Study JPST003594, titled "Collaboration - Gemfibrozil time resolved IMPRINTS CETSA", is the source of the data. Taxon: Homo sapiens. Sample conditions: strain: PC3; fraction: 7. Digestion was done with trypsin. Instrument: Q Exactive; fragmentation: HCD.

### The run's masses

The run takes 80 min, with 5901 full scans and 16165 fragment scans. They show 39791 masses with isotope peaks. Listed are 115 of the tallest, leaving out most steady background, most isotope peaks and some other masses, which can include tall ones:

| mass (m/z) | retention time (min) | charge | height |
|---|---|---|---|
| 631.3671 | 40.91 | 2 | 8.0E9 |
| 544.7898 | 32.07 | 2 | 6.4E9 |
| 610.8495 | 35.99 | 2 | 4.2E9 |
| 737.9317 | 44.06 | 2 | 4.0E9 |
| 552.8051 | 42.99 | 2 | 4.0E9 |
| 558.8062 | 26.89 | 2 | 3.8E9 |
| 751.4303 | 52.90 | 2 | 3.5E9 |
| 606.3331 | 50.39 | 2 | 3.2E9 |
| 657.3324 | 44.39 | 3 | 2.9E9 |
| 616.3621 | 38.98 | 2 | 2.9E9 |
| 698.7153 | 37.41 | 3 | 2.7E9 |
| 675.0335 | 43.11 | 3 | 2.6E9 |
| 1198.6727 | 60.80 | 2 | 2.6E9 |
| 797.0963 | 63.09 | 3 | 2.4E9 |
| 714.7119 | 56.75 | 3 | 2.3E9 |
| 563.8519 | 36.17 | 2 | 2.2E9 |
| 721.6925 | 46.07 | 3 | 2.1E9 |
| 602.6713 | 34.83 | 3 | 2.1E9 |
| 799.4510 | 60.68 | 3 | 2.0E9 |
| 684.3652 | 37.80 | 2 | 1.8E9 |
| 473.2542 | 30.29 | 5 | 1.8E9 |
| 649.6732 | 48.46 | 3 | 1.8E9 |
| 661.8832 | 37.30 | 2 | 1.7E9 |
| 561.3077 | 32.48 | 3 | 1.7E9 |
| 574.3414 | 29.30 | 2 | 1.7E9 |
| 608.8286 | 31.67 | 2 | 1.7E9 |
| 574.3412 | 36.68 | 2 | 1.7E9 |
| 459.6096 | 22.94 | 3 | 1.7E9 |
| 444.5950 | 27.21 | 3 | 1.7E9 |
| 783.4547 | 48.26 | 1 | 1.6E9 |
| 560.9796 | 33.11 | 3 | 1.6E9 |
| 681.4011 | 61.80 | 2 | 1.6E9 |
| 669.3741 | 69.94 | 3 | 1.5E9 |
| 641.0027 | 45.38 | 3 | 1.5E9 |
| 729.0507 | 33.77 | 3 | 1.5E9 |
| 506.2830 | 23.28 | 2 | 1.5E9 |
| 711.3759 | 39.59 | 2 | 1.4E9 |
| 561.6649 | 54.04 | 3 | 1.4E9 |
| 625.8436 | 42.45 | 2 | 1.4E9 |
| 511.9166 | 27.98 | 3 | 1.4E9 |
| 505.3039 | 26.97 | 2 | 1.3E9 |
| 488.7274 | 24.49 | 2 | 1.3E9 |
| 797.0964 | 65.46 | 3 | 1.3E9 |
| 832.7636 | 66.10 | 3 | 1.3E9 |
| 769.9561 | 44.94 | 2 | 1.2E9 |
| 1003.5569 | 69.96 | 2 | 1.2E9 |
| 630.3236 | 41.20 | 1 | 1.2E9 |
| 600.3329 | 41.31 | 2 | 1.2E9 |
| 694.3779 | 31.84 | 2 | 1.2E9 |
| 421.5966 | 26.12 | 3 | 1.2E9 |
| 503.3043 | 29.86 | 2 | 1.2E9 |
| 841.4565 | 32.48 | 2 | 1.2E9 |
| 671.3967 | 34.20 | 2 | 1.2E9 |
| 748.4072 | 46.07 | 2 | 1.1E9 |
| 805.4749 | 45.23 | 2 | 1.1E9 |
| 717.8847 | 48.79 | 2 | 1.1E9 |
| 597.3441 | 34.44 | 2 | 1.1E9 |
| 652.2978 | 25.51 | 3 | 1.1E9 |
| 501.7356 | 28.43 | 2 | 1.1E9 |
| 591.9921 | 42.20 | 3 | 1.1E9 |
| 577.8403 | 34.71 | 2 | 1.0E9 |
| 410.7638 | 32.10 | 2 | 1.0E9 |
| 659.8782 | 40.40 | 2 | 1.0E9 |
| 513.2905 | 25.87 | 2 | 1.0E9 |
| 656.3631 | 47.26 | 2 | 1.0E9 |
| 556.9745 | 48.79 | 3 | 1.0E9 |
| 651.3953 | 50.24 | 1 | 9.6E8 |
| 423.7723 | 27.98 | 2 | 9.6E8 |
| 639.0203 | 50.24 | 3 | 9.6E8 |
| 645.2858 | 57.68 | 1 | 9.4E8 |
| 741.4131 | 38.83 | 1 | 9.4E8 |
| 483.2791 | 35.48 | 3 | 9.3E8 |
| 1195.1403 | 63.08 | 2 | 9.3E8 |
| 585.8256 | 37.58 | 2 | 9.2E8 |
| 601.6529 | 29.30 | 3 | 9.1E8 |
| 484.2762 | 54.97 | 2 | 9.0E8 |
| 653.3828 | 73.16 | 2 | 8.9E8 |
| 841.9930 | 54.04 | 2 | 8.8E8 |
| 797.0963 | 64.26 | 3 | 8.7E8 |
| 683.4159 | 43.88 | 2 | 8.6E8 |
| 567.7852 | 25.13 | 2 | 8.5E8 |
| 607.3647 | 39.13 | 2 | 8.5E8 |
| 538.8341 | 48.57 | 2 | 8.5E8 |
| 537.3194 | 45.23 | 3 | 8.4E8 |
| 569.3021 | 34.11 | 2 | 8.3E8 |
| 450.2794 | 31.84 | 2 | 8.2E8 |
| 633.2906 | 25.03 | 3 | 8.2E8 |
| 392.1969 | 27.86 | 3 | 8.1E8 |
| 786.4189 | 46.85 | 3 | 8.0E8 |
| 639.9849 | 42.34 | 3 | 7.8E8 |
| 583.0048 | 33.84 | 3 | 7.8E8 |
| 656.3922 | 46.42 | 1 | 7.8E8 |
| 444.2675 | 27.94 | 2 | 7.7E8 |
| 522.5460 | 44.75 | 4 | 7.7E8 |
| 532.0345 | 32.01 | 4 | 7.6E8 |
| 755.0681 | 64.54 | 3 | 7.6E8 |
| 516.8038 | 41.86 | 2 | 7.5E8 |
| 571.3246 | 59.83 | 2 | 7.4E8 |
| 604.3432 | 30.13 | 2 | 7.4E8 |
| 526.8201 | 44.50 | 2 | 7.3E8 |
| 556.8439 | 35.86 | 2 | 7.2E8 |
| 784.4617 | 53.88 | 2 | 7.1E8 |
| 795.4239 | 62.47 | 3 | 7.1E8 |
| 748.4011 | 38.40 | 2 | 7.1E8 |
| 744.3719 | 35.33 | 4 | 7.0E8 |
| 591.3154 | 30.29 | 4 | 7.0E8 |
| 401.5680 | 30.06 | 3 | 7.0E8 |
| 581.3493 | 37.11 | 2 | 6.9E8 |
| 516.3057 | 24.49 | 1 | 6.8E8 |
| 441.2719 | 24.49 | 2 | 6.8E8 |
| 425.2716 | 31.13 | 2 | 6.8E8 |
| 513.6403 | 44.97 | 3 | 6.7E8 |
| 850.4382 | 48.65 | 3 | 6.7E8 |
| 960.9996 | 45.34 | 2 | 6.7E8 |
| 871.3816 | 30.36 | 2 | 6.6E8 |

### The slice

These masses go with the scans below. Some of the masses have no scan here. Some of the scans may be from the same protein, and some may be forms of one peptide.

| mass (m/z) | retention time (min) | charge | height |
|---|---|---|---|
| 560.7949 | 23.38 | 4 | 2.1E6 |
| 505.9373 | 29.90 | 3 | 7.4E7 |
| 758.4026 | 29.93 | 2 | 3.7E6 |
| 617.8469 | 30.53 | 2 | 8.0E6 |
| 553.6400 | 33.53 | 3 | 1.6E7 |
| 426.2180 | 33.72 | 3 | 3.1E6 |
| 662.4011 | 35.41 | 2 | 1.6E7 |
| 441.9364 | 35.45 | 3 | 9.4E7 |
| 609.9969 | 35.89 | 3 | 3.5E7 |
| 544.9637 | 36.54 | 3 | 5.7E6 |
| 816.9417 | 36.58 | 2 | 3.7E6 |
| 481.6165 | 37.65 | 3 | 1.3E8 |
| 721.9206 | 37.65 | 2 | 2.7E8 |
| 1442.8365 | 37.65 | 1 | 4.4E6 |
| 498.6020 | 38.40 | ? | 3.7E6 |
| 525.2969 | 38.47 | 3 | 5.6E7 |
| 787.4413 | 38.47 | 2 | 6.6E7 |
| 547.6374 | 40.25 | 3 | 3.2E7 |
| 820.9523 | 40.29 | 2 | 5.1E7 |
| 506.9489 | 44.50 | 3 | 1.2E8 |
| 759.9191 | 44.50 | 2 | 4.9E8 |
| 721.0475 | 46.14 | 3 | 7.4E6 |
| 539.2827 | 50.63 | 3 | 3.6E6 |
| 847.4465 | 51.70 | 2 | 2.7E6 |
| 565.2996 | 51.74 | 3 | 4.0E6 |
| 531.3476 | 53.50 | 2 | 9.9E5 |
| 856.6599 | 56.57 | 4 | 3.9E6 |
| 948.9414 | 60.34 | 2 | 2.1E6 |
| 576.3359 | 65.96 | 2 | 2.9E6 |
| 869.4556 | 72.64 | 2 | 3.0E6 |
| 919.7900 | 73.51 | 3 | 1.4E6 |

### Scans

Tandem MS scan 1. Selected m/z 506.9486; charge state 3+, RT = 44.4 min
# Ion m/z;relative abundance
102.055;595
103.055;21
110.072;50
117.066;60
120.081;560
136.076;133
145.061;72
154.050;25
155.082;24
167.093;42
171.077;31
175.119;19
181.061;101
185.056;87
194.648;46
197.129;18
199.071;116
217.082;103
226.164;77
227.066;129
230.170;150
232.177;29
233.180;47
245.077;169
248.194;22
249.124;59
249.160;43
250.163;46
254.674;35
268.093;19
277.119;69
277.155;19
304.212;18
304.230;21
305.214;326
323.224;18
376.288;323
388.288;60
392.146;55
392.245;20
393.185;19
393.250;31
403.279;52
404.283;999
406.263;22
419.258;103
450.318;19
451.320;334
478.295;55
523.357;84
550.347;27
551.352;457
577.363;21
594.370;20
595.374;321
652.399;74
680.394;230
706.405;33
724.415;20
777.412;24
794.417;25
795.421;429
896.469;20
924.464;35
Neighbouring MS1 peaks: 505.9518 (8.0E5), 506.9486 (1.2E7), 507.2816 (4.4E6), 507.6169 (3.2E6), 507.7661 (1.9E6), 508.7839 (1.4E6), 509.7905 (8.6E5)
Likeliest peptide: [TMTpro]-VFEDESGK[TMTpro]
Match confidence: 0.99
Annotation: 102.06: Imm-E, 117.07: int(SG-CO), 120.08: Imm-F, 145.06: int(SG), 199.07: int(ES-H2O), 217.08: int(ES), 226.16: y1++, 227.07: int(ED-H2O), 245.08: int(ED), 249.12: int(FE-CO), 254.67: y2++, 277.12: int(FE), 305.21: intact tag, 376.29: a1, 392.15: int(FED), 404.28: b1, 451.32: y1, 523.36: a2, 551.35: b2, 577.36: y3-H2O, 595.37: y3, 652.40: a3, 680.39: b3, 706.41: y4-H2O, 724.42: y4, 777.41: b4-H2O, 795.42: b4, 896.47: a5, 924.46: b5

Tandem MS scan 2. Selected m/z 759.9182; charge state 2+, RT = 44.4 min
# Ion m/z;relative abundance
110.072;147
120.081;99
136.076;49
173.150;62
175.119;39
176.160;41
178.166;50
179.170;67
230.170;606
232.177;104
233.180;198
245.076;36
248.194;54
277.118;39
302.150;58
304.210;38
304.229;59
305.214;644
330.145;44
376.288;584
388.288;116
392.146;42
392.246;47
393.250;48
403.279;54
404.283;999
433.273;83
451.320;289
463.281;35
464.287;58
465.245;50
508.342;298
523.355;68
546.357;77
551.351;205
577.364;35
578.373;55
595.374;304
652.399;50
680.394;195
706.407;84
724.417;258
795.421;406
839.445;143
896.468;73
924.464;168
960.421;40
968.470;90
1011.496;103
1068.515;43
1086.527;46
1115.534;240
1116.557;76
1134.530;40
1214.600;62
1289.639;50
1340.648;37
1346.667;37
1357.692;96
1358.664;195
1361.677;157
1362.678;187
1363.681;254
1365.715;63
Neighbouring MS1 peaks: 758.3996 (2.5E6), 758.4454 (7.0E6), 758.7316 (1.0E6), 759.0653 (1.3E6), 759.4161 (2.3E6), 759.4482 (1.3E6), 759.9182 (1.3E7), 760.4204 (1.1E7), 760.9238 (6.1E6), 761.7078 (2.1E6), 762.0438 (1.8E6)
The same neutral mass as scan 1, at another charge and at about the same time. Shared peaks include scan 1's b1, b2, b3, b4, b5, y1, y3 and y4.
Likeliest peptide: [TMTpro]-VFEDESGK[TMTpro]
Match confidence: 0.99
Annotation: 120.08: Imm-F, 245.08: int(ED), 277.12: int(FE), 305.21: intact tag, 376.29: a1, 392.15: int(FED), 404.28: b1, 451.32: y1, 508.34: y2, 523.36: a2, 551.35: b2, 577.36: y3-H2O, 595.37: y3, 652.40: a3, 680.39: b3, 706.41: y4-H2O, 724.42: y4, 795.42: b4, 839.45: y5, 896.47: a5, 924.46: b5, 1011.50: b6, 1068.52: b7

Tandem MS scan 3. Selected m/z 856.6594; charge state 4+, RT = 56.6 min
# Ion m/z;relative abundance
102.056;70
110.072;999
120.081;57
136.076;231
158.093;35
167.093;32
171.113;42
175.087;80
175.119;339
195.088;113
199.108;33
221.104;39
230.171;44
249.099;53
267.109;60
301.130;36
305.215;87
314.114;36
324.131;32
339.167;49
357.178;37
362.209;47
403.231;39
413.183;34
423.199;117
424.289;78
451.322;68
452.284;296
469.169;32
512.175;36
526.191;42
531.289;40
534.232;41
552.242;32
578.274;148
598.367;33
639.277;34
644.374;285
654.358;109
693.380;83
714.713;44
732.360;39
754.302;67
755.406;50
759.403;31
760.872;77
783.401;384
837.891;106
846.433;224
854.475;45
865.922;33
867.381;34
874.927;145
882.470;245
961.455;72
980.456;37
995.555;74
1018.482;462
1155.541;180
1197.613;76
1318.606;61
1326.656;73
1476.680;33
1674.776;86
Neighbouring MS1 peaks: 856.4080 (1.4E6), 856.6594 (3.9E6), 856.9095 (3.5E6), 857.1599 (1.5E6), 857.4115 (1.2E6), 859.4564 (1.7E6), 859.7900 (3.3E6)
Likeliest peptide: unassigned

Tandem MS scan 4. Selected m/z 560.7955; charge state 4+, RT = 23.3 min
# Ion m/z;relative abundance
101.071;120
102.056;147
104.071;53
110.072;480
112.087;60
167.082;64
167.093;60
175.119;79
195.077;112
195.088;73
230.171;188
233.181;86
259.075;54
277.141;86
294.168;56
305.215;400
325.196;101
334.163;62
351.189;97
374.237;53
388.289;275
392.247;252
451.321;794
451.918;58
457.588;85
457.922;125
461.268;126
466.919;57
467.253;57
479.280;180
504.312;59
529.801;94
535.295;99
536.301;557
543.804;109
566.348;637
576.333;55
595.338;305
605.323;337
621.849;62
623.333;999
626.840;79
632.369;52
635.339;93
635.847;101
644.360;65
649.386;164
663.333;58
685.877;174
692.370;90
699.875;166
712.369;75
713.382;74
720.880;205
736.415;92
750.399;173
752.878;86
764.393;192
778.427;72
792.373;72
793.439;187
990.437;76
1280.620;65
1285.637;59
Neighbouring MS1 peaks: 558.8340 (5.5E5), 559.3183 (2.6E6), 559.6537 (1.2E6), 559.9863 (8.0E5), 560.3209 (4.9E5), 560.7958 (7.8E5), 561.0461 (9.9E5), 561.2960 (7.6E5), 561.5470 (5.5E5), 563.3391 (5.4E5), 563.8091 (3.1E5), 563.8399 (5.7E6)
Likeliest peptide: [TMTpro]-SSGSLGHRPSQEM[Oxidation]DK[TMTpro]
Match confidence: 0.99
Annotation: 101.07: Imm-Q, 102.06: Imm-E, 110.07: Imm-H, 112.09: Imm-R-NH3, 167.09: int(GH-CO), 195.09: int(GH), 294.17: int(HR), 305.22: intact tag, 351.19: int(GHR), 392.25: b1, 451.32: y1, 461.27: b2-H2O, 466.92: b11+++, 467.25: b11+++ 13C, 479.28: b2, 535.30: b8-NH3++, 536.30: b3, 543.80: b8++, 566.35: y2, 595.34: a4, 605.32: b4-H2O, 623.33: b4, 626.84: b10-H2O++, 635.85: b10++, 649.39: y3-CH4SO, 699.88: b11++, 713.38: y3, 720.88: y10-CH4SO++, 736.42: b5, 752.88: y10++, 764.39: b12++, 778.43: y4-CH4SO, 793.44: b6

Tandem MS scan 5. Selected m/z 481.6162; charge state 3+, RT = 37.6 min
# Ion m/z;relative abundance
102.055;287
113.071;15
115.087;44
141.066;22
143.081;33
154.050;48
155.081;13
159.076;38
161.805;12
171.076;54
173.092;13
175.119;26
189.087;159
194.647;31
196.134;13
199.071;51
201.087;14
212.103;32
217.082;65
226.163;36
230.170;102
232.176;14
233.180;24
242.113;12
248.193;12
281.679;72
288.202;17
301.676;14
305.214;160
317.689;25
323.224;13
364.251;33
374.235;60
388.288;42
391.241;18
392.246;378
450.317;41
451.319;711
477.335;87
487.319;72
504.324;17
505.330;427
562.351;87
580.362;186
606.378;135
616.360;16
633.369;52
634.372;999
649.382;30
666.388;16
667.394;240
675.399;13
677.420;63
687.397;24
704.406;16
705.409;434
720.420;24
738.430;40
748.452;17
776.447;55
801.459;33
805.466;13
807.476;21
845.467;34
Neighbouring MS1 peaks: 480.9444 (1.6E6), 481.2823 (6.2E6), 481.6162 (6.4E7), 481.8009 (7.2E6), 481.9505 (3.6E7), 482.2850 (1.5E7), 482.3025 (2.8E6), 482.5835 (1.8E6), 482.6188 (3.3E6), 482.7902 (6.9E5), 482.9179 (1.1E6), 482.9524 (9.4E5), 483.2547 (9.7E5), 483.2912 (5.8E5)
Likeliest peptide: [TMTpro]-SLEAASEK[TMTpro]
Match confidence: 0.99
Annotation: 102.06: Imm-E, 115.09: int(AA-CO), 141.07: int(AS-H2O), 143.08: int(AA), 159.08: int(AS), 173.09: int(EA-CO), 189.09: int(SE-CO), 199.07: int(SE-H2O), 201.09: int(EA), 217.08: int(SE), 226.16: y1++, 281.68: y2-H2O++, 305.21: intact tag, 364.25: a1, 392.25: b1, 451.32: y1, 477.34: a2, 487.32: b2-H2O, 505.33: b2, 562.35: y2-H2O, 580.36: y2, 606.38: a3, 616.36: b3-H2O, 634.37: b3, 649.38: y3-H2O, 667.39: y3, 687.40: b4-H2O, 705.41: b4, 720.42: y4-H2O, 738.43: y4, 748.45: a5, 776.45: b5, 845.47: b6-H2O

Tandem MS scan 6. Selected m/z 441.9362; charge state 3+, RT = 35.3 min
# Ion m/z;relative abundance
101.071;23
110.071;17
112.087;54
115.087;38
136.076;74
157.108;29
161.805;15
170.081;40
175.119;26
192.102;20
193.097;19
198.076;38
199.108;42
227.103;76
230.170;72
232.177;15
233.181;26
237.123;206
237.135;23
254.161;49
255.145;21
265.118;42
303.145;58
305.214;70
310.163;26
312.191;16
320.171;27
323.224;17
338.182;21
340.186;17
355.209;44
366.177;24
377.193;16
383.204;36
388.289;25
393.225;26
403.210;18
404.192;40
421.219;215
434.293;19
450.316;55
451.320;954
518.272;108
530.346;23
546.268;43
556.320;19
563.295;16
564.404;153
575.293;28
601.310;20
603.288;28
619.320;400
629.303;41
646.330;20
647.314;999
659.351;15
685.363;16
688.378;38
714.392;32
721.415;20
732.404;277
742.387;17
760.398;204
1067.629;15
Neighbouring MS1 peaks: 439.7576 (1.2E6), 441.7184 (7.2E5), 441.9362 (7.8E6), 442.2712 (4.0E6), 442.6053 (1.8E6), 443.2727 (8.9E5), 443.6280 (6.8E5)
Likeliest peptide: TYRPELIK[TMTpro]
Match confidence: 0.99
Annotation: 112.09: Imm-R-NH3, 136.08: Imm-Y, 199.11: int(PE-CO), 227.10: int(PE), 237.12: a2, 254.16: int(RP), 265.12: b2, 305.21: intact tag, 320.17: int(YR), 340.19: int(PEL), 383.20: int(RPE), 393.23: a3, 403.21: b3-H2O, 404.19: b3-NH3, 421.22: b3, 434.29: y1-NH3, 451.32: y1, 518.27: b4, 530.35: y6++, 546.27: int(YRPE), 564.40: y2, 619.32: a5, 629.30: b5-H2O, 647.31: b5, 732.40: a6, 742.39: b6-H2O, 760.40: b6

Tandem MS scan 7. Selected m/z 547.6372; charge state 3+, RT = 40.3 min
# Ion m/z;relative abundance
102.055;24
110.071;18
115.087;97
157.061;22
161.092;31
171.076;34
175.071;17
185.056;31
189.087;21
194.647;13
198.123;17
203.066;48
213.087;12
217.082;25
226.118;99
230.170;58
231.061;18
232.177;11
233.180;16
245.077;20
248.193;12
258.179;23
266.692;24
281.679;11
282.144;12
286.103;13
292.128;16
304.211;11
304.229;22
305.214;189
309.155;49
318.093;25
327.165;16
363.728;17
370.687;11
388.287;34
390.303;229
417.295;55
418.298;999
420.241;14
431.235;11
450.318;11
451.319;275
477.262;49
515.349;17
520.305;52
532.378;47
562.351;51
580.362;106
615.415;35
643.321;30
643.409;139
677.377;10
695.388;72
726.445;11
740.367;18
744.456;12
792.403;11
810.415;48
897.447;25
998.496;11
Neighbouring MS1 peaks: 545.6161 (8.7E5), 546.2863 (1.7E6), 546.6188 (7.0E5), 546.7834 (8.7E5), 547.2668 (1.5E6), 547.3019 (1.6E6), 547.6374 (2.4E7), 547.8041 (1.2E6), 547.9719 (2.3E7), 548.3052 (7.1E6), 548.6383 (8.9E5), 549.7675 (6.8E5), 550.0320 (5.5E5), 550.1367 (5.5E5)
Likeliest peptide: [TMTpro]-LPQTSDDEK[TMTpro]
Match confidence: 0.99
Annotation: 102.06: Imm-E, 161.09: int(TS-CO), 171.08: int(TS-H2O), 175.07: int(SD-CO), 185.06: int(SD-H2O), 189.09: int(TS), 198.12: int(PQ-CO), 203.07: int(SD), 217.08: int(DE-CO), 226.12: int(PQ), 231.06: int(DD), 245.08: int(DE), 281.68: y2-H2O++, 305.21: intact tag, 309.16: int(PQT-H2O), 318.09: int(SDD), 327.17: int(PQT), 390.30: a1, 418.30: b1, 451.32: y1, 515.35: b2, 562.35: y2-H2O, 580.36: y2, 615.42: a3, 643.41: b3, 677.38: y3-H2O, 695.39: y3, 726.45: b4-H2O, 744.46: b4, 792.40: y4-H2O, 810.42: y4, 897.45: y5, 998.50: y6

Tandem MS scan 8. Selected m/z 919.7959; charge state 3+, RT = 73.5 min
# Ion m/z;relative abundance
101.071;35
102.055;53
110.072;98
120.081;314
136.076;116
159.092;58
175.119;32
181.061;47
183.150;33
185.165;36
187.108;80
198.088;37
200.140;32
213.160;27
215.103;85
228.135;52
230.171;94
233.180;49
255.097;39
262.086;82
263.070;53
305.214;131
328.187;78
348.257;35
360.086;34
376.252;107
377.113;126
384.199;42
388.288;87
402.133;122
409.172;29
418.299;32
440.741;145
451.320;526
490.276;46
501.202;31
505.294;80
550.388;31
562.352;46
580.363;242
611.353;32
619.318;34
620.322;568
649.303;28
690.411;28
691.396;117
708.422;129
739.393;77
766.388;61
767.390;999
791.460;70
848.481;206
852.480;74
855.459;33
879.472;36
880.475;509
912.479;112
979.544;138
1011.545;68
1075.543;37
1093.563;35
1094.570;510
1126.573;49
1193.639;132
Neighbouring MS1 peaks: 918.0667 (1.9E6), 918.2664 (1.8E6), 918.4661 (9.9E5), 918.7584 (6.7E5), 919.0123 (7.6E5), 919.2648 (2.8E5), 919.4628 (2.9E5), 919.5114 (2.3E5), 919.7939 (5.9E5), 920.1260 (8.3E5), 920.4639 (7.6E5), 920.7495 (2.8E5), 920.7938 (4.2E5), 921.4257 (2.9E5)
Likeliest peptide: [TMTpro]-AEDFIVDVINM[Oxidation]DYGM[Oxidation]QEK[TMTpro]
Match confidence: 0.99
Annotation: 101.07: Imm-Q, 102.06: Imm-E, 120.08: Imm-F, 136.08: Imm-Y, 185.17: int(IV-CO), 187.11: int(VD-CO), 200.14: int(IN-CO), 213.16: int(IV), 215.10: int(VD), 228.14: int(IN), 262.09: int(NM[Oxidation]), 263.07: int(M[Oxidation]D), 305.21: intact tag, 328.19: int(IVD), 348.26: a1, 376.25: b1, 377.11: int(NM[Oxidation]D), 451.32: y1, 505.29: b2, 562.35: y2-H2O, 580.36: y2, 620.32: b3, 690.41: y3-H2O, 691.40: y3-NH3, 708.42: y3, 739.39: a4, 767.39: b4, 791.46: y4-CH4SO, 848.48: y5-CH4SO, 852.48: a5, 855.46: y4, 880.48: b5, 912.48: y5, 979.54: b6, 1011.55: y6-CH4SO, 1075.54: y6, 1094.57: b7, 1126.57: y7-CH4SO, 1193.64: b8

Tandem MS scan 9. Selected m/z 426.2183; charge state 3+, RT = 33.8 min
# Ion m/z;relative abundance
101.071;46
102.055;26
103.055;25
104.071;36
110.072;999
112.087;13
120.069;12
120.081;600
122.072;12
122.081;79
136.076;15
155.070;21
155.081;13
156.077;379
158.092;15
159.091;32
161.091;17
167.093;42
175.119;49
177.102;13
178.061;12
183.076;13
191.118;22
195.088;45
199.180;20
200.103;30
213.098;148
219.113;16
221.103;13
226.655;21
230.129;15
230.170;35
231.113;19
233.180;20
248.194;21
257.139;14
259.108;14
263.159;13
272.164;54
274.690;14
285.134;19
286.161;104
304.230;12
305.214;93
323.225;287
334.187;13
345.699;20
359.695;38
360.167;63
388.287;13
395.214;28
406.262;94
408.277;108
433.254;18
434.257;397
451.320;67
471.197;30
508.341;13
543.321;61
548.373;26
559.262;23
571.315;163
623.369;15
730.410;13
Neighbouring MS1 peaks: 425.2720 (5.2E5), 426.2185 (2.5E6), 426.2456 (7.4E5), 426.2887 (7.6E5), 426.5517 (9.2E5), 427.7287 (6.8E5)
Likeliest peptide: [TMTpro]-EHFAQFGH
Match confidence: 0.99
Annotation: 101.07: Imm-Q, 102.06: Imm-E, 110.07: Imm-H, 120.08: Imm-F, 156.08: y1, 191.12: int(FA-CO), 195.09: y2-H2O, 200.10: int(AQ), 213.10: y2, 219.11: int(FA), 257.14: int(HF-CO), 285.13: int(HF), 286.16: b2++, 305.21: intact tag, 359.70: b3++, 360.17: y3, 395.21: b4++, 406.26: a1, 434.26: b1, 471.20: y4-NH3, 543.32: a2, 559.26: y5, 571.32: b2

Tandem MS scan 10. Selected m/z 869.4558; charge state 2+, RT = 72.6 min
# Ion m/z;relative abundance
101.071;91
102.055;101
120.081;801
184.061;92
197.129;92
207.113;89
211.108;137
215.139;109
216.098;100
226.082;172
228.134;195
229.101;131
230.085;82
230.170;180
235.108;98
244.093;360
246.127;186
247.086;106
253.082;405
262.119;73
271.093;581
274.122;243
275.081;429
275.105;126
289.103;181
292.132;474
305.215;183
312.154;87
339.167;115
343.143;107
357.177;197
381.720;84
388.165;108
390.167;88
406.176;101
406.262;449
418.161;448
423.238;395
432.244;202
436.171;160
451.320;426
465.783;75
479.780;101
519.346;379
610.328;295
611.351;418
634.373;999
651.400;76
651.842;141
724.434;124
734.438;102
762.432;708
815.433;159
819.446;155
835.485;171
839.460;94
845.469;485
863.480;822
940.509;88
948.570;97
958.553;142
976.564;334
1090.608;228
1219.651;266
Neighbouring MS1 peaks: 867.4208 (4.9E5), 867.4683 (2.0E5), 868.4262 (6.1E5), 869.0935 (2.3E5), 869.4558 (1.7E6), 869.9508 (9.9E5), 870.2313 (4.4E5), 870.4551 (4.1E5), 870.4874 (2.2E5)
Likeliest peptide: [TMTpro]-TLDQTLNELNC[Carbamidomethyl]I
Match confidence: 0.99
Annotation: 101.07: Imm-Q, 102.06: Imm-E, 274.12: y2-H2O, 292.13: y2, 305.22: intact tag, 357.18: int(LDQ), 388.17: y3-H2O, 406.18: y3, 406.26: b1, 519.35: b2, 634.37: b3, 734.44: a4, 762.43: b4, 835.49: a5, 845.47: b5-H2O, 863.48: b5, 948.57: a6, 958.55: b6-H2O, 976.56: b6, 1090.61: b7, 1219.65: b8

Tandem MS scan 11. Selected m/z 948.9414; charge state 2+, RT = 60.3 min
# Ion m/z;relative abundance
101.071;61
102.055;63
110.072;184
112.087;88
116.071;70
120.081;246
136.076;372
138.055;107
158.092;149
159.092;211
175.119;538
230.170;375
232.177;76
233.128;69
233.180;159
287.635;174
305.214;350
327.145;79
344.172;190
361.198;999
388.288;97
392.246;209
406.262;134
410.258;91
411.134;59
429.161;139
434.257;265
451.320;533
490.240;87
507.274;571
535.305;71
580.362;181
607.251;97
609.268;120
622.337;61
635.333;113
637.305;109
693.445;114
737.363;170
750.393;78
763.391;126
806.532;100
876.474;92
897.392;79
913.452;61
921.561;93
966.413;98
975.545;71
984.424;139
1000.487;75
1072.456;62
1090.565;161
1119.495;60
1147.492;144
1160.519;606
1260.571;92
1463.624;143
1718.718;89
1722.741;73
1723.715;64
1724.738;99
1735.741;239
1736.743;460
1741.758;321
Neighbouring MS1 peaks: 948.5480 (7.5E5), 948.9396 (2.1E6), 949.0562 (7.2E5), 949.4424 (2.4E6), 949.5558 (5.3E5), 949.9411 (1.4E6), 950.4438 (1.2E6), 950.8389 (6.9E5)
Likeliest peptide: [TMTpro]-ETSDC[Carbamidomethyl]SYLFEWR
Match confidence: 0.99
Annotation: 102.06: Imm-E, 112.09: Imm-R-NH3, 120.08: Imm-F, 136.08: Imm-Y, 158.09: y1-NH3, 159.09: Imm-W, 175.12: y1, 305.21: intact tag, 344.17: y2-NH3, 361.20: y2, 406.26: a1, 411.13: int(C[Carbamidomethyl]SY), 434.26: b1, 490.24: y3, 535.31: b2, 622.34: b3, 637.31: y4, 737.36: b4, 750.39: y5, 897.39: b5, 913.45: y6, 966.41: b6-H2O, 984.42: b6, 1000.49: y7, 1119.50: a7, 1147.49: b7, 1160.52: y8, 1260.57: b8, 1463.62: y11

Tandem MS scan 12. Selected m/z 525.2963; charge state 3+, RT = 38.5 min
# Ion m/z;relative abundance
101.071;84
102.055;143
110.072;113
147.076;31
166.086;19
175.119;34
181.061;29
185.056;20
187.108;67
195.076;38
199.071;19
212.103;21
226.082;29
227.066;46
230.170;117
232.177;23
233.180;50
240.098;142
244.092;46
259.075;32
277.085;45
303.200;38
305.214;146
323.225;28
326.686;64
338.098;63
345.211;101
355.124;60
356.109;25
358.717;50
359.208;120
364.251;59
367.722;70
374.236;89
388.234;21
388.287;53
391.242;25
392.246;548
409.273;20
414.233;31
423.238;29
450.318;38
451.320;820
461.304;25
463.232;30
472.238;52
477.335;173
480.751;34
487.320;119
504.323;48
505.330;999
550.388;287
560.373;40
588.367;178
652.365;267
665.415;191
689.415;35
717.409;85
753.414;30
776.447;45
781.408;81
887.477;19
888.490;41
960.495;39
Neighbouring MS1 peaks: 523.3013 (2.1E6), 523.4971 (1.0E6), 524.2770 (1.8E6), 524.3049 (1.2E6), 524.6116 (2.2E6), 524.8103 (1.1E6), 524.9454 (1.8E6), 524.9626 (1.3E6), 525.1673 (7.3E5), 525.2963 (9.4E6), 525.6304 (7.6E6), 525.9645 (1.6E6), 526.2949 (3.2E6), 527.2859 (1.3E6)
Likeliest peptide: [TMTpro]-SLM[Oxidation]EQDVK[TMTpro]
Match confidence: 0.99
Annotation: 101.07: Imm-Q, 102.06: Imm-E, 244.09: int(QD), 259.08: int(M[Oxidation]E-H2O), 277.09: int(M[Oxidation]E), 305.21: intact tag, 364.25: a1, 388.23: y4-H2O++, 392.25: b1, 451.32: y1, 477.34: a2, 487.32: b2-H2O, 505.33: b2, 550.39: y2, 588.37: b3-CH4SO, 652.37: b3, 665.42: y3, 717.41: b4-CH4SO, 753.41: a4, 776.45: y4-NH3, 781.41: b4, 960.50: b6-CH4SO

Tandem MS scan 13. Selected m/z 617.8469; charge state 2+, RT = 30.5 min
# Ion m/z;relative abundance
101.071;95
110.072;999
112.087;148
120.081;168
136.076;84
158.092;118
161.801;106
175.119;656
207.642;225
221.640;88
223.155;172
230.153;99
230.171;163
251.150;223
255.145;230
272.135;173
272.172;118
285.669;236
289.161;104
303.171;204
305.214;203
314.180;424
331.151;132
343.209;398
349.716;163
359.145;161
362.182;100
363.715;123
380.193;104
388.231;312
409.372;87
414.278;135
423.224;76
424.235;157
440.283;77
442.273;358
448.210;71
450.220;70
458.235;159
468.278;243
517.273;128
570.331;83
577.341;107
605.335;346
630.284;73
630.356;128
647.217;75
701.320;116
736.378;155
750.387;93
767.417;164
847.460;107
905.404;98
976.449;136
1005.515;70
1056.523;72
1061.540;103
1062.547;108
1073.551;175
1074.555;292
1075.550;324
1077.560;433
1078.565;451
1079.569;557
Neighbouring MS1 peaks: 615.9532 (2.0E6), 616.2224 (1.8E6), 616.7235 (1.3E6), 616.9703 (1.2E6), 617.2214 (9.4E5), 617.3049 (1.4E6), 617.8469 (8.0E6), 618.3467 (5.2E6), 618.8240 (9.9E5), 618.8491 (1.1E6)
Likeliest peptide: [TMTpro]-YHIEVNR
Match confidence: 0.99
Annotation: 110.07: Imm-H, 112.09: Imm-R-NH3, 136.08: Imm-Y, 158.09: y1-NH3, 175.12: y1, 272.14: y2-NH3, 289.16: y2, 305.21: intact tag, 362.18: int(HIE-H2O), 380.19: int(HIE), 388.23: y3, 424.24: b4++, 440.28: a1, 468.28: b1, 517.27: y4, 577.34: a2, 605.34: b2, 630.36: y5, 750.39: y6-NH3, 767.42: y6, 847.46: b4

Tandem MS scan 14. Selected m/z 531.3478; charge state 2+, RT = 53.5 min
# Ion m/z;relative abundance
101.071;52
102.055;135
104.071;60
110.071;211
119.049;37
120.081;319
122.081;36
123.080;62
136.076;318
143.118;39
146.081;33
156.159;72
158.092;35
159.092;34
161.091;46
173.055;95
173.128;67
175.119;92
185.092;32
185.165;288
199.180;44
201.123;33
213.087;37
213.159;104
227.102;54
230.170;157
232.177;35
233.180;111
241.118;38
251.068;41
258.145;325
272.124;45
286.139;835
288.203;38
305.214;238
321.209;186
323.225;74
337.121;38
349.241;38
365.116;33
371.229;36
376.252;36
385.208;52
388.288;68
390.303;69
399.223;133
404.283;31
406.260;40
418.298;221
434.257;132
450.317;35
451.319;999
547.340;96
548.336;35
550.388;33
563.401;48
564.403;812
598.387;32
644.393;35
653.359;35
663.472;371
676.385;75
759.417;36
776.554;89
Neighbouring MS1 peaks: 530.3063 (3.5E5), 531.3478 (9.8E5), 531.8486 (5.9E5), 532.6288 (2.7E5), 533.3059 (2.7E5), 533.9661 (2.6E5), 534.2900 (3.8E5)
Likeliest peptide: DGIIVLK[TMTpro]
Match confidence: 0.95
Annotation: 173.06: b2, 185.17: int(IV-CO), 213.16: int(IV), 258.15: a3, 286.14: b3, 305.21: intact tag, 371.23: a4, 399.22: b4, 451.32: y1, 564.40: y2, 663.47: y3, 776.55: y4

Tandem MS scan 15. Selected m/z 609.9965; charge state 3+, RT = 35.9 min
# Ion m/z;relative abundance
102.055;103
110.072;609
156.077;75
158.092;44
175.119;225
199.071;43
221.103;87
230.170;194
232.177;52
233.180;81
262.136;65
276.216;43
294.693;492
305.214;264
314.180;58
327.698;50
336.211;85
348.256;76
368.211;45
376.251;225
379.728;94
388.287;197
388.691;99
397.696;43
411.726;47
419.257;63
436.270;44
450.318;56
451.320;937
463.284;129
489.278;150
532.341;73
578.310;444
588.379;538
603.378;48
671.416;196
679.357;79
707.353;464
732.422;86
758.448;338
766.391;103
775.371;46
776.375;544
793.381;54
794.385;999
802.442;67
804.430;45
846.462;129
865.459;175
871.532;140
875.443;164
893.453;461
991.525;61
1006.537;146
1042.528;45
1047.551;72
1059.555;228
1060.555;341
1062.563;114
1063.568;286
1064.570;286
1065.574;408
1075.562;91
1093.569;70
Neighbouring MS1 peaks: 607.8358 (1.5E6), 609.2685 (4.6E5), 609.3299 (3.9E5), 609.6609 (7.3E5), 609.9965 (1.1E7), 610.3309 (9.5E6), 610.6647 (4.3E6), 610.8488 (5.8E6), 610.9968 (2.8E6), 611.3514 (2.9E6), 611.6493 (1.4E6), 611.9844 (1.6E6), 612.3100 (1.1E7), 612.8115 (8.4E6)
Likeliest peptide: [TMTpro]-ASDESVLSM[Oxidation]HK[TMTpro]
Match confidence: 0.99
Annotation: 102.06: Imm-E, 110.07: Imm-H, 294.69: y2++, 305.21: intact tag, 336.21: y3-CH4SO++, 348.26: a1, 368.21: y3++, 376.25: b1, 379.73: y4-CH4SO++, 411.73: y4++, 451.32: y1, 463.28: b2, 578.31: b3, 588.38: y2, 671.42: y3-CH4SO, 679.36: a4, 707.35: b4, 758.45: y4-CH4SO, 766.39: a5, 776.38: b5-H2O, 794.39: b5, 804.43: y4-H2O, 865.46: a6, 871.53: y5-CH4SO, 875.44: b6-H2O, 893.45: b6, 1006.54: b7, 1065.57: a8, 1075.56: b8-H2O, 1093.57: b8
Likely co-fragmented peptide: [TMTpro]-NLAENISR (2+), giving 175.12: y1, 489.28: y4, 532.34: b2, 603.38: b3, 732.42: b4, 802.44: y7, 846.46: b5

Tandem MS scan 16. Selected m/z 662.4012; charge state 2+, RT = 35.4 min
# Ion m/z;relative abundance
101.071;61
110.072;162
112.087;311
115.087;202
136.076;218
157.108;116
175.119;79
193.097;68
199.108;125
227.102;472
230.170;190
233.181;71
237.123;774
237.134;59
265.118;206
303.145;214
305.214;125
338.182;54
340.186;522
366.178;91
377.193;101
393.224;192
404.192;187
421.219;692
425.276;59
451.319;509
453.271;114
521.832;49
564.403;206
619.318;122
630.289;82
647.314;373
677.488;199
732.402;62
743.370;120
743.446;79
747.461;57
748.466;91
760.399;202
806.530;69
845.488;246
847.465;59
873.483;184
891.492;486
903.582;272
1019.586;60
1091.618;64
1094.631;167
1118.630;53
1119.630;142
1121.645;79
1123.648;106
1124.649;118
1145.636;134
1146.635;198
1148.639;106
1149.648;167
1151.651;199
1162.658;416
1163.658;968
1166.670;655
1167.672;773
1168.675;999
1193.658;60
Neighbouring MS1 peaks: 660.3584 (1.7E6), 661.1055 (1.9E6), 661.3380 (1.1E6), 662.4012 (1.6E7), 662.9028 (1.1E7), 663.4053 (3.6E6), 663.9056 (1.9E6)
The same neutral mass as scan 6, at another charge and at about the same time. Recurring here: scan 6's b2, b3, b5, b6, y1 and y2.
Likeliest peptide: TYRPELIK[TMTpro]
Match confidence: 0.99
Annotation: 112.09: Imm-R-NH3, 136.08: Imm-Y, 237.12: a2, 265.12: b2, 305.21: intact tag, 340.19: int(PEL), 393.22: a3, 404.19: b3-NH3, 421.22: b3, 451.32: y1, 453.27: int(PELI), 521.83: y6-NH3++, 564.40: y2, 619.32: a5, 630.29: b5-NH3, 647.31: b5, 677.49: y3, 732.40: a6, 743.37: b6-NH3, 760.40: b6, 806.53: y4, 845.49: a7, 873.48: b7, 903.58: y5

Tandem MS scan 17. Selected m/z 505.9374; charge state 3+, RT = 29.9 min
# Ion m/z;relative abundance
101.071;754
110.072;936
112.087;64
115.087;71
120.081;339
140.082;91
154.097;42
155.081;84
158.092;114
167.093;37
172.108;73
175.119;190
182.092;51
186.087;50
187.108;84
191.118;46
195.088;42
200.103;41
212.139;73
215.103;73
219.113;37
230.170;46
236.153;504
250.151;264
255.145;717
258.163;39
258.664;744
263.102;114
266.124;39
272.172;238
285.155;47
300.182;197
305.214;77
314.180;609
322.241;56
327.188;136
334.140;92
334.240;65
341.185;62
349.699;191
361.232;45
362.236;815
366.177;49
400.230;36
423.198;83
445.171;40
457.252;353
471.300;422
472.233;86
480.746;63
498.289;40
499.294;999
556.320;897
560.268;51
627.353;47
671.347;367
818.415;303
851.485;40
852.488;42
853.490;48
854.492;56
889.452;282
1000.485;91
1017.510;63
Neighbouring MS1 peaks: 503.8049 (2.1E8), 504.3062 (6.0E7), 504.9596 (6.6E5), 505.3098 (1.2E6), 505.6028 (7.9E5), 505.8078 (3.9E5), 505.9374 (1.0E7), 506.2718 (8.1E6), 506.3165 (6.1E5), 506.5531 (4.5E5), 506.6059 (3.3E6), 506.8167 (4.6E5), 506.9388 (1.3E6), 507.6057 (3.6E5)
Likeliest peptide: [TMTpro]-GHQAFDVGQPR
Match confidence: 0.99
Annotation: 101.07: Imm-Q, 110.07: Imm-H, 112.09: Imm-R-NH3, 120.08: Imm-F, 158.09: y1-NH3, 172.11: int(QA-CO), 175.12: y1, 186.09: int(GQ), 187.11: int(DV-CO), 191.12: int(AF-CO), 200.10: int(QA), 215.10: int(DV), 219.11: int(AF), 250.15: b2++, 255.15: y2-NH3, 263.10: int(FD), 266.12: int(HQ), 272.17: y2, 285.16: int(VGQ), 305.21: intact tag, 314.18: b3++, 334.14: int(AFD), 334.24: a1, 341.19: b4-NH3++, 349.70: b4++, 362.24: b1, 400.23: y3, 457.25: y4, 471.30: a2, 472.23: b6-NH3++, 480.75: b6++, 499.29: b2, 556.32: y5, 627.35: b3, 671.35: y6, 818.42: y7, 889.45: y8, 1000.49: y9-NH3, 1017.51: y9

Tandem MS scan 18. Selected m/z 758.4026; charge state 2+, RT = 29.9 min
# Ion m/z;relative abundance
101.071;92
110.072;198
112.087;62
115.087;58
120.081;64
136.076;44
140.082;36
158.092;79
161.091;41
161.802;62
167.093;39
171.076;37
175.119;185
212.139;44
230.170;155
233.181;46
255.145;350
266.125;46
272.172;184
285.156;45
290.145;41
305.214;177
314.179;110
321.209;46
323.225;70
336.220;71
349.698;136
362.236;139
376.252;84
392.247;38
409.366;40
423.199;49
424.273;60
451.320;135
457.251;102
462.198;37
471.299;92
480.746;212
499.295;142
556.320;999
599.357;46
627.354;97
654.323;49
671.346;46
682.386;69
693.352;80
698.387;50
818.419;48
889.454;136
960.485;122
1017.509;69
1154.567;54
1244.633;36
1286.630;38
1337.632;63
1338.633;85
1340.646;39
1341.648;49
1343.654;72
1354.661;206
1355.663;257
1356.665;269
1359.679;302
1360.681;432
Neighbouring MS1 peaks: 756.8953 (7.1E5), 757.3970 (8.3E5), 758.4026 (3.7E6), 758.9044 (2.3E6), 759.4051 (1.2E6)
Same neutral mass as scan 17, at another charge and at about the same time. Shared peaks include scan 17's y1, y2, y4, y5, y6, y7, y8 and y9.
Likeliest peptide: [TMTpro]-GHQAFDVGQPR
Match confidence: 0.99
Annotation: 101.07: Imm-Q, 110.07: Imm-H, 112.09: Imm-R-NH3, 120.08: Imm-F, 158.09: y1-NH3, 175.12: y1, 255.15: y2-NH3, 266.13: int(HQ), 272.17: y2, 285.16: int(VGQ), 305.21: intact tag, 362.24: b1, 457.25: y4, 462.20: int(QAFD), 471.30: a2, 480.75: b6++, 499.30: b2, 556.32: y5, 599.36: a3, 627.35: b3, 654.32: y6-NH3, 671.35: y6, 698.39: b4, 818.42: y7, 889.45: y8, 960.49: b6, 1017.51: y9, 1154.57: y10, 1244.63: b9

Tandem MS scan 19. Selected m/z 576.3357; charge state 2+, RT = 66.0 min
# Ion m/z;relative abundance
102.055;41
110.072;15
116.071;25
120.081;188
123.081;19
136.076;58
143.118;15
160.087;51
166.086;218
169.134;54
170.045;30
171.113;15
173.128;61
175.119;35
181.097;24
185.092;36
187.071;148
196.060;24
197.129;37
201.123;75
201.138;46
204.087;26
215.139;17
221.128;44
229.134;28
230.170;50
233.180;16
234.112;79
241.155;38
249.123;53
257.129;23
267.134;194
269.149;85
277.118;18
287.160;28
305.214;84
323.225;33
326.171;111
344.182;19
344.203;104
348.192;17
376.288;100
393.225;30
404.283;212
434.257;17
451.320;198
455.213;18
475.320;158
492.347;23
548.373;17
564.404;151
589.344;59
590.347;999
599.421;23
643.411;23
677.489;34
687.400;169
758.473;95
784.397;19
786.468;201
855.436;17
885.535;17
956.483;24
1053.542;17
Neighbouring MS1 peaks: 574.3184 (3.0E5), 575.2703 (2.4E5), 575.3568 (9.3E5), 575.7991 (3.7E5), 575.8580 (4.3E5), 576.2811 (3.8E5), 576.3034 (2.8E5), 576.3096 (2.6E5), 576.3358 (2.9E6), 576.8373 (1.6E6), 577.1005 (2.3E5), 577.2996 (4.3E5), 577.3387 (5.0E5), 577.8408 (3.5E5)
Likeliest peptide: [TMTpro]-VADPVVTF
Match confidence: 0.99
Annotation: 120.08: Imm-F, 166.09: y1, 169.13: int(PV-CO), 173.13: int(VT-CO), 187.07: int(AD), 197.13: int(PV), 201.12: int(VT), 249.12: y2-H2O, 267.13: y2, 305.21: intact tag, 348.19: y3-H2O, 376.29: a1, 404.28: b1, 475.32: b2, 590.35: b3, 687.40: b4, 758.47: a5, 786.47: b5, 885.54: b6

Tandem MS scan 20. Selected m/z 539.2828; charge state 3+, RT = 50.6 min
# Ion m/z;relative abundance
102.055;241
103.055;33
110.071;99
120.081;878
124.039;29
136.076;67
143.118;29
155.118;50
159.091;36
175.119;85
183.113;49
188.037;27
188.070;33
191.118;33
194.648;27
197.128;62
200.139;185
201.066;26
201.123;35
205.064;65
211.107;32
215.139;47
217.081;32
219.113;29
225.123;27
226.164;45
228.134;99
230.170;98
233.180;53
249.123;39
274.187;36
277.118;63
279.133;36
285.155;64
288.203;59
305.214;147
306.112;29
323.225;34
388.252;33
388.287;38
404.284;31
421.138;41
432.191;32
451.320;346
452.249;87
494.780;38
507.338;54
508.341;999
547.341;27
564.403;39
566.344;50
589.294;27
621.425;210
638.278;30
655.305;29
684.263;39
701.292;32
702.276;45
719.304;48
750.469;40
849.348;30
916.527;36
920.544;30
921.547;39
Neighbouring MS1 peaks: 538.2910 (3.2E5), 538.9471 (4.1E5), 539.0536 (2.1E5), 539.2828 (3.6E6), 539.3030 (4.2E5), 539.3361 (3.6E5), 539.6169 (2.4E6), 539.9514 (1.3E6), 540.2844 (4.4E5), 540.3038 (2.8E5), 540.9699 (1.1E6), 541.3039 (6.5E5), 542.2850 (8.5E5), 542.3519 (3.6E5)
Likeliest peptide: [TMTpro]-M[Oxidation]VTVEFADEVR
Match confidence: 0.90
Annotation: 102.06: Imm-E, 120.08: Imm-F, 175.12: y1, 274.19: y2, 305.21: intact tag, 452.25: b1, 589.29: y5

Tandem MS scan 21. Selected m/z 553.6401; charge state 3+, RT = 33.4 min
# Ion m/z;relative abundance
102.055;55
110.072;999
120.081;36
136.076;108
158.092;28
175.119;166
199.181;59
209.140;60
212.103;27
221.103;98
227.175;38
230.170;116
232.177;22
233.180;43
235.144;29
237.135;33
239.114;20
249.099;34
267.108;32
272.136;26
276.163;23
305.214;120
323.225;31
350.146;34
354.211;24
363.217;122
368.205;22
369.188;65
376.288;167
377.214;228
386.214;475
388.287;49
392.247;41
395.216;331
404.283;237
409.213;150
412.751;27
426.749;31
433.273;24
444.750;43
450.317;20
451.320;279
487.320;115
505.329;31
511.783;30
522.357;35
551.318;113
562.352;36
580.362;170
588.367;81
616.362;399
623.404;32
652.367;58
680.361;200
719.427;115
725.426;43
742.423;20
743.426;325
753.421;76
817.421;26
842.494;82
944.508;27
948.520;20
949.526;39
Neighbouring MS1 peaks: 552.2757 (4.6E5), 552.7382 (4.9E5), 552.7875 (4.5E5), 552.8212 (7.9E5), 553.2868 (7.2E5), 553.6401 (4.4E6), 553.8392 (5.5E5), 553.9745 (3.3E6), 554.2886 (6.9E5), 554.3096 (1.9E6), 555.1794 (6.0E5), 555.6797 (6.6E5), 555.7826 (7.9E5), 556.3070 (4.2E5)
Likeliest peptide: [TMTpro]-VM[Oxidation]EHVYEK[TMTpro]
Match confidence: 0.99
Annotation: 102.06: Imm-E, 110.07: Imm-H, 136.08: Imm-Y, 209.14: int(HV-CO), 237.14: int(HV), 239.11: int(EH-CO), 249.10: int(EH-H2O), 267.11: int(EH), 305.21: intact tag, 376.29: a1, 404.28: b1, 409.21: b4++, 451.32: y1, 487.32: b2-CH4SO, 551.32: b2, 562.35: y2-H2O, 580.36: y2, 616.36: b3-CH4SO, 652.37: a3, 680.36: b3, 743.43: y3, 753.42: b4-CH4SO, 817.42: b4, 842.49: y4

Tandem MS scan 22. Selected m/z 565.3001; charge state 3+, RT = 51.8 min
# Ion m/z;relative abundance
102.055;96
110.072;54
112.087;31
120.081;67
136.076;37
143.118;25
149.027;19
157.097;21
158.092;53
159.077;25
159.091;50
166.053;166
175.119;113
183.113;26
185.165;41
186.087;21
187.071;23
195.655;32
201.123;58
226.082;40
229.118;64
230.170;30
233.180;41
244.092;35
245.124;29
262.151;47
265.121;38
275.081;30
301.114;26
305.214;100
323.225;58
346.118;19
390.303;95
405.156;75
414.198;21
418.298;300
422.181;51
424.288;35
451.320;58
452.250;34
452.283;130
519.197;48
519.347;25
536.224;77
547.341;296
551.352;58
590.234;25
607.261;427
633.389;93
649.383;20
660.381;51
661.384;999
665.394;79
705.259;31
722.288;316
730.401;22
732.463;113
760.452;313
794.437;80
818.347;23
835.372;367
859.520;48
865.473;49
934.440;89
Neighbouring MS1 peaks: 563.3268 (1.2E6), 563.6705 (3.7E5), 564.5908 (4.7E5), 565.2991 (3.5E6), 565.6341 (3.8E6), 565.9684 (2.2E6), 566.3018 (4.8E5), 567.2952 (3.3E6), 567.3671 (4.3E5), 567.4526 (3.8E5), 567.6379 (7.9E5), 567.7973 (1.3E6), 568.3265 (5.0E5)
Likeliest peptide: [TMTpro]-IENVVLDANC[Carbamidomethyl]SR
Match confidence: 0.99
Annotation: 102.06: Imm-E, 112.09: Imm-R-NH3, 158.09: y1-NH3, 159.08: int(DA-CO), 175.12: y1, 186.09: int(AN), 187.07: int(DA), 201.12: int(LD-CO), 226.08: int(EN-H2O), 229.12: int(LD), 244.09: int(EN), 245.12: y2-NH3, 262.15: y2, 275.08: int(NC[Carbamidomethyl]), 301.11: int(DAN), 305.21: intact tag, 346.12: int(ANC[Carbamidomethyl]), 390.30: a1, 405.16: y3-NH3, 414.20: int(LDAN), 418.30: b1, 422.18: y3, 519.20: y4-NH3, 519.35: a2, 536.22: y4, 547.34: b2, 590.23: y5-NH3, 607.26: y5, 633.39: a3, 661.38: b3, 705.26: y6-NH3, 722.29: y6, 732.46: a4, 760.45: b4, 818.35: y7-NH3, 835.37: y7, 859.52: b5, 934.44: y8

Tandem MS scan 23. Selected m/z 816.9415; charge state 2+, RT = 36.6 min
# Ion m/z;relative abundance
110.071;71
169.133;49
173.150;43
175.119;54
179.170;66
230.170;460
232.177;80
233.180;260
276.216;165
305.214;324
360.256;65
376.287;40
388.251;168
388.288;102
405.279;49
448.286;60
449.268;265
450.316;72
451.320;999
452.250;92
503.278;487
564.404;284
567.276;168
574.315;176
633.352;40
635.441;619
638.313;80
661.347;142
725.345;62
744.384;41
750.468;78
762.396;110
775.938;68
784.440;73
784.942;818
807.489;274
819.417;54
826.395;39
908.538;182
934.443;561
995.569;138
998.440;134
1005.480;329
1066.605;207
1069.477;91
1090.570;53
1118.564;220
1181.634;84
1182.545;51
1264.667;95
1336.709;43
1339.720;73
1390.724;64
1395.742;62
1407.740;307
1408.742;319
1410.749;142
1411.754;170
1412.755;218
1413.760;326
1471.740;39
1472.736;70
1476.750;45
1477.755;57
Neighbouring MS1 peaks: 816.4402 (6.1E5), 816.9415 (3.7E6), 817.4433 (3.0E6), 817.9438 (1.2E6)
Likeliest peptide: [TMTpro]-M[Oxidation]DASTGDAIK[TMTpro]
Match confidence: 0.99
Annotation: 305.21: intact tag, 451.32: y1, 452.25: b1, 503.28: b2-CH4SO, 564.40: y2, 567.28: b2, 574.32: b3-CH4SO, 635.44: y3, 638.31: b3, 661.35: b4-CH4SO, 725.35: b4, 750.47: y4, 762.40: b5-CH4SO, 784.94: p-CH4SO++, 807.49: y5, 819.42: b6-CH4SO, 826.40: b5, 908.54: y6, 934.44: b7-CH4SO, 995.57: y7, 998.44: b7, 1005.48: b8-CH4SO, 1066.61: y8, 1069.48: b8, 1118.56: b9-CH4SO, 1181.63: y9

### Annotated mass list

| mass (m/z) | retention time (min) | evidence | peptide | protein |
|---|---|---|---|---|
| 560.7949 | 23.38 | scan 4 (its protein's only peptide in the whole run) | [TMTpro]-SSGSLGHRPSQEM[Oxidation]DK[TMTpro] | CEP170 (rests on one peptide) |
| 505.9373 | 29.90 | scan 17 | [TMTpro]-GHQAFDVGQPR | IGF2R |
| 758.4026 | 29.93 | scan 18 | [TMTpro]-GHQAFDVGQPR | IGF2R |
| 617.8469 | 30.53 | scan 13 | [TMTpro]-YHIEVNR | EFTUD2 |
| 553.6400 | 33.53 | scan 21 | [TMTpro]-VM[Oxidation]EHVYEK[TMTpro] | WDR48 |
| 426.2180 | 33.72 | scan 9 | [TMTpro]-EHFAQFGH | SLIRP |
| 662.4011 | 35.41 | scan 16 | TYRPELIK[TMTpro] | DTD1 |
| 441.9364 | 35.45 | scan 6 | TYRPELIK[TMTpro] | DTD1 |
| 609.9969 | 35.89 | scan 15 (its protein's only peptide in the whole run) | [TMTpro]-ASDESVLSM[Oxidation]HK[TMTpro] | EPHX2 (rests on one peptide) |
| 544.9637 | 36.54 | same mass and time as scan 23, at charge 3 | [TMTpro]-M[Oxidation]DASTGDAIK[TMTpro] | FERMT2 |
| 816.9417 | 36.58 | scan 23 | [TMTpro]-M[Oxidation]DASTGDAIK[TMTpro] | FERMT2 |
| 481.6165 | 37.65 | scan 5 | [TMTpro]-SLEAASEK[TMTpro] | TPM4 (or a close relative) |
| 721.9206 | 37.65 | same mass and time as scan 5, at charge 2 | [TMTpro]-SLEAASEK[TMTpro] | TPM4 (or a close relative) |
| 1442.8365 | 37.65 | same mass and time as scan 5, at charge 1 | [TMTpro]-SLEAASEK[TMTpro] | TPM4 (or a close relative) |
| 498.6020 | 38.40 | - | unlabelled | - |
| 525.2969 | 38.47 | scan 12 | [TMTpro]-SLM[Oxidation]EQDVK[TMTpro] | FERMT2 |
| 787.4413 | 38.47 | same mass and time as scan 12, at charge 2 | [TMTpro]-SLM[Oxidation]EQDVK[TMTpro] | FERMT2 |
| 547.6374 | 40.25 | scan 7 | [TMTpro]-LPQTSDDEK[TMTpro] | SLIRP |
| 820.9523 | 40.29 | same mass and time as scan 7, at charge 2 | [TMTpro]-LPQTSDDEK[TMTpro] | SLIRP |
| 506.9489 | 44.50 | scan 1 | [TMTpro]-VFEDESGK[TMTpro] | DTD1 |
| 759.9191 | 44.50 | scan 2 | [TMTpro]-VFEDESGK[TMTpro] | DTD1 |
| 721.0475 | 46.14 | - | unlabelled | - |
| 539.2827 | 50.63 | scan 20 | [TMTpro]-M[Oxidation]VTVEFADEVR | FERMT2 |
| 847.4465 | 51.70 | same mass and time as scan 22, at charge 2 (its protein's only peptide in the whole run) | [TMTpro]-IENVVLDANC[Carbamidomethyl]SR | PAIP1 (rests on one peptide) |
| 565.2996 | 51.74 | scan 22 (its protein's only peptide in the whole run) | [TMTpro]-IENVVLDANC[Carbamidomethyl]SR | PAIP1 (rests on one peptide) |
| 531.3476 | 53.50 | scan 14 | DGIIVLK[TMTpro] | IGF2R |
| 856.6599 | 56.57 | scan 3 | unlabelled | - |
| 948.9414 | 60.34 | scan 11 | [TMTpro]-ETSDC[Carbamidomethyl]SYLFEWR | IGF2R |
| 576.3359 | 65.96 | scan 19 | [TMTpro]-VADPVVTF | EFTUD2 |
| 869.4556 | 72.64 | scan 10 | [TMTpro]-TLDQTLNELNC[Carbamidomethyl]I | TPM4 (or a close relative) |
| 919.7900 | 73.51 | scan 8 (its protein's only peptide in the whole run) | [TMTpro]-AEDFIVDVINM[Oxidation]DYGM[Oxidation]QEK[TMTpro] | SAMHD1 (rests on one peptide) |

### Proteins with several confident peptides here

- Scans 1, 2, 6 and 16: 2 peptides of D-aminoacyl-tRNA deacylase 1 (DTD1, Q8TEA8). These scans cover residues 54-61 and 116-123 of its 209 residues.
- Scans 5 and 10: 2 peptides of Isoform 2 of Tropomyosin alpha-4 chain (TPM4, P67936-2). These scans cover residues 206-213 and 273-284 of its 284 residues. Each could also come from a close relative.
- Scans 7 and 9: 2 peptides of SRA stem-loop-interacting RNA-binding protein, mitochondrial (SLIRP, Q9GZT3). These scans cover residues 37-44 and 98-106 of its 109 residues.
- Scans 11, 14, 17 and 18: 3 peptides of Cation-independent mannose-6-phosphate receptor (IGF2R, P11717). These scans cover residues 239-249, 1345-1356 and 1448-1454 of its 2491 residues.
- Scans 12, 20 and 23: 3 peptides of Fermitin family homolog 2 (FERMT2, Q96AC1). These scans cover residues 258-265, 596-605 and 623-633 of its 680 residues.
- Scans 13 and 19: 2 peptides of 116 kDa U5 small nuclear ribonucleoprotein component (EFTUD2, Q15029). These scans cover residues 537-543 and 655-662 of its 972 residues.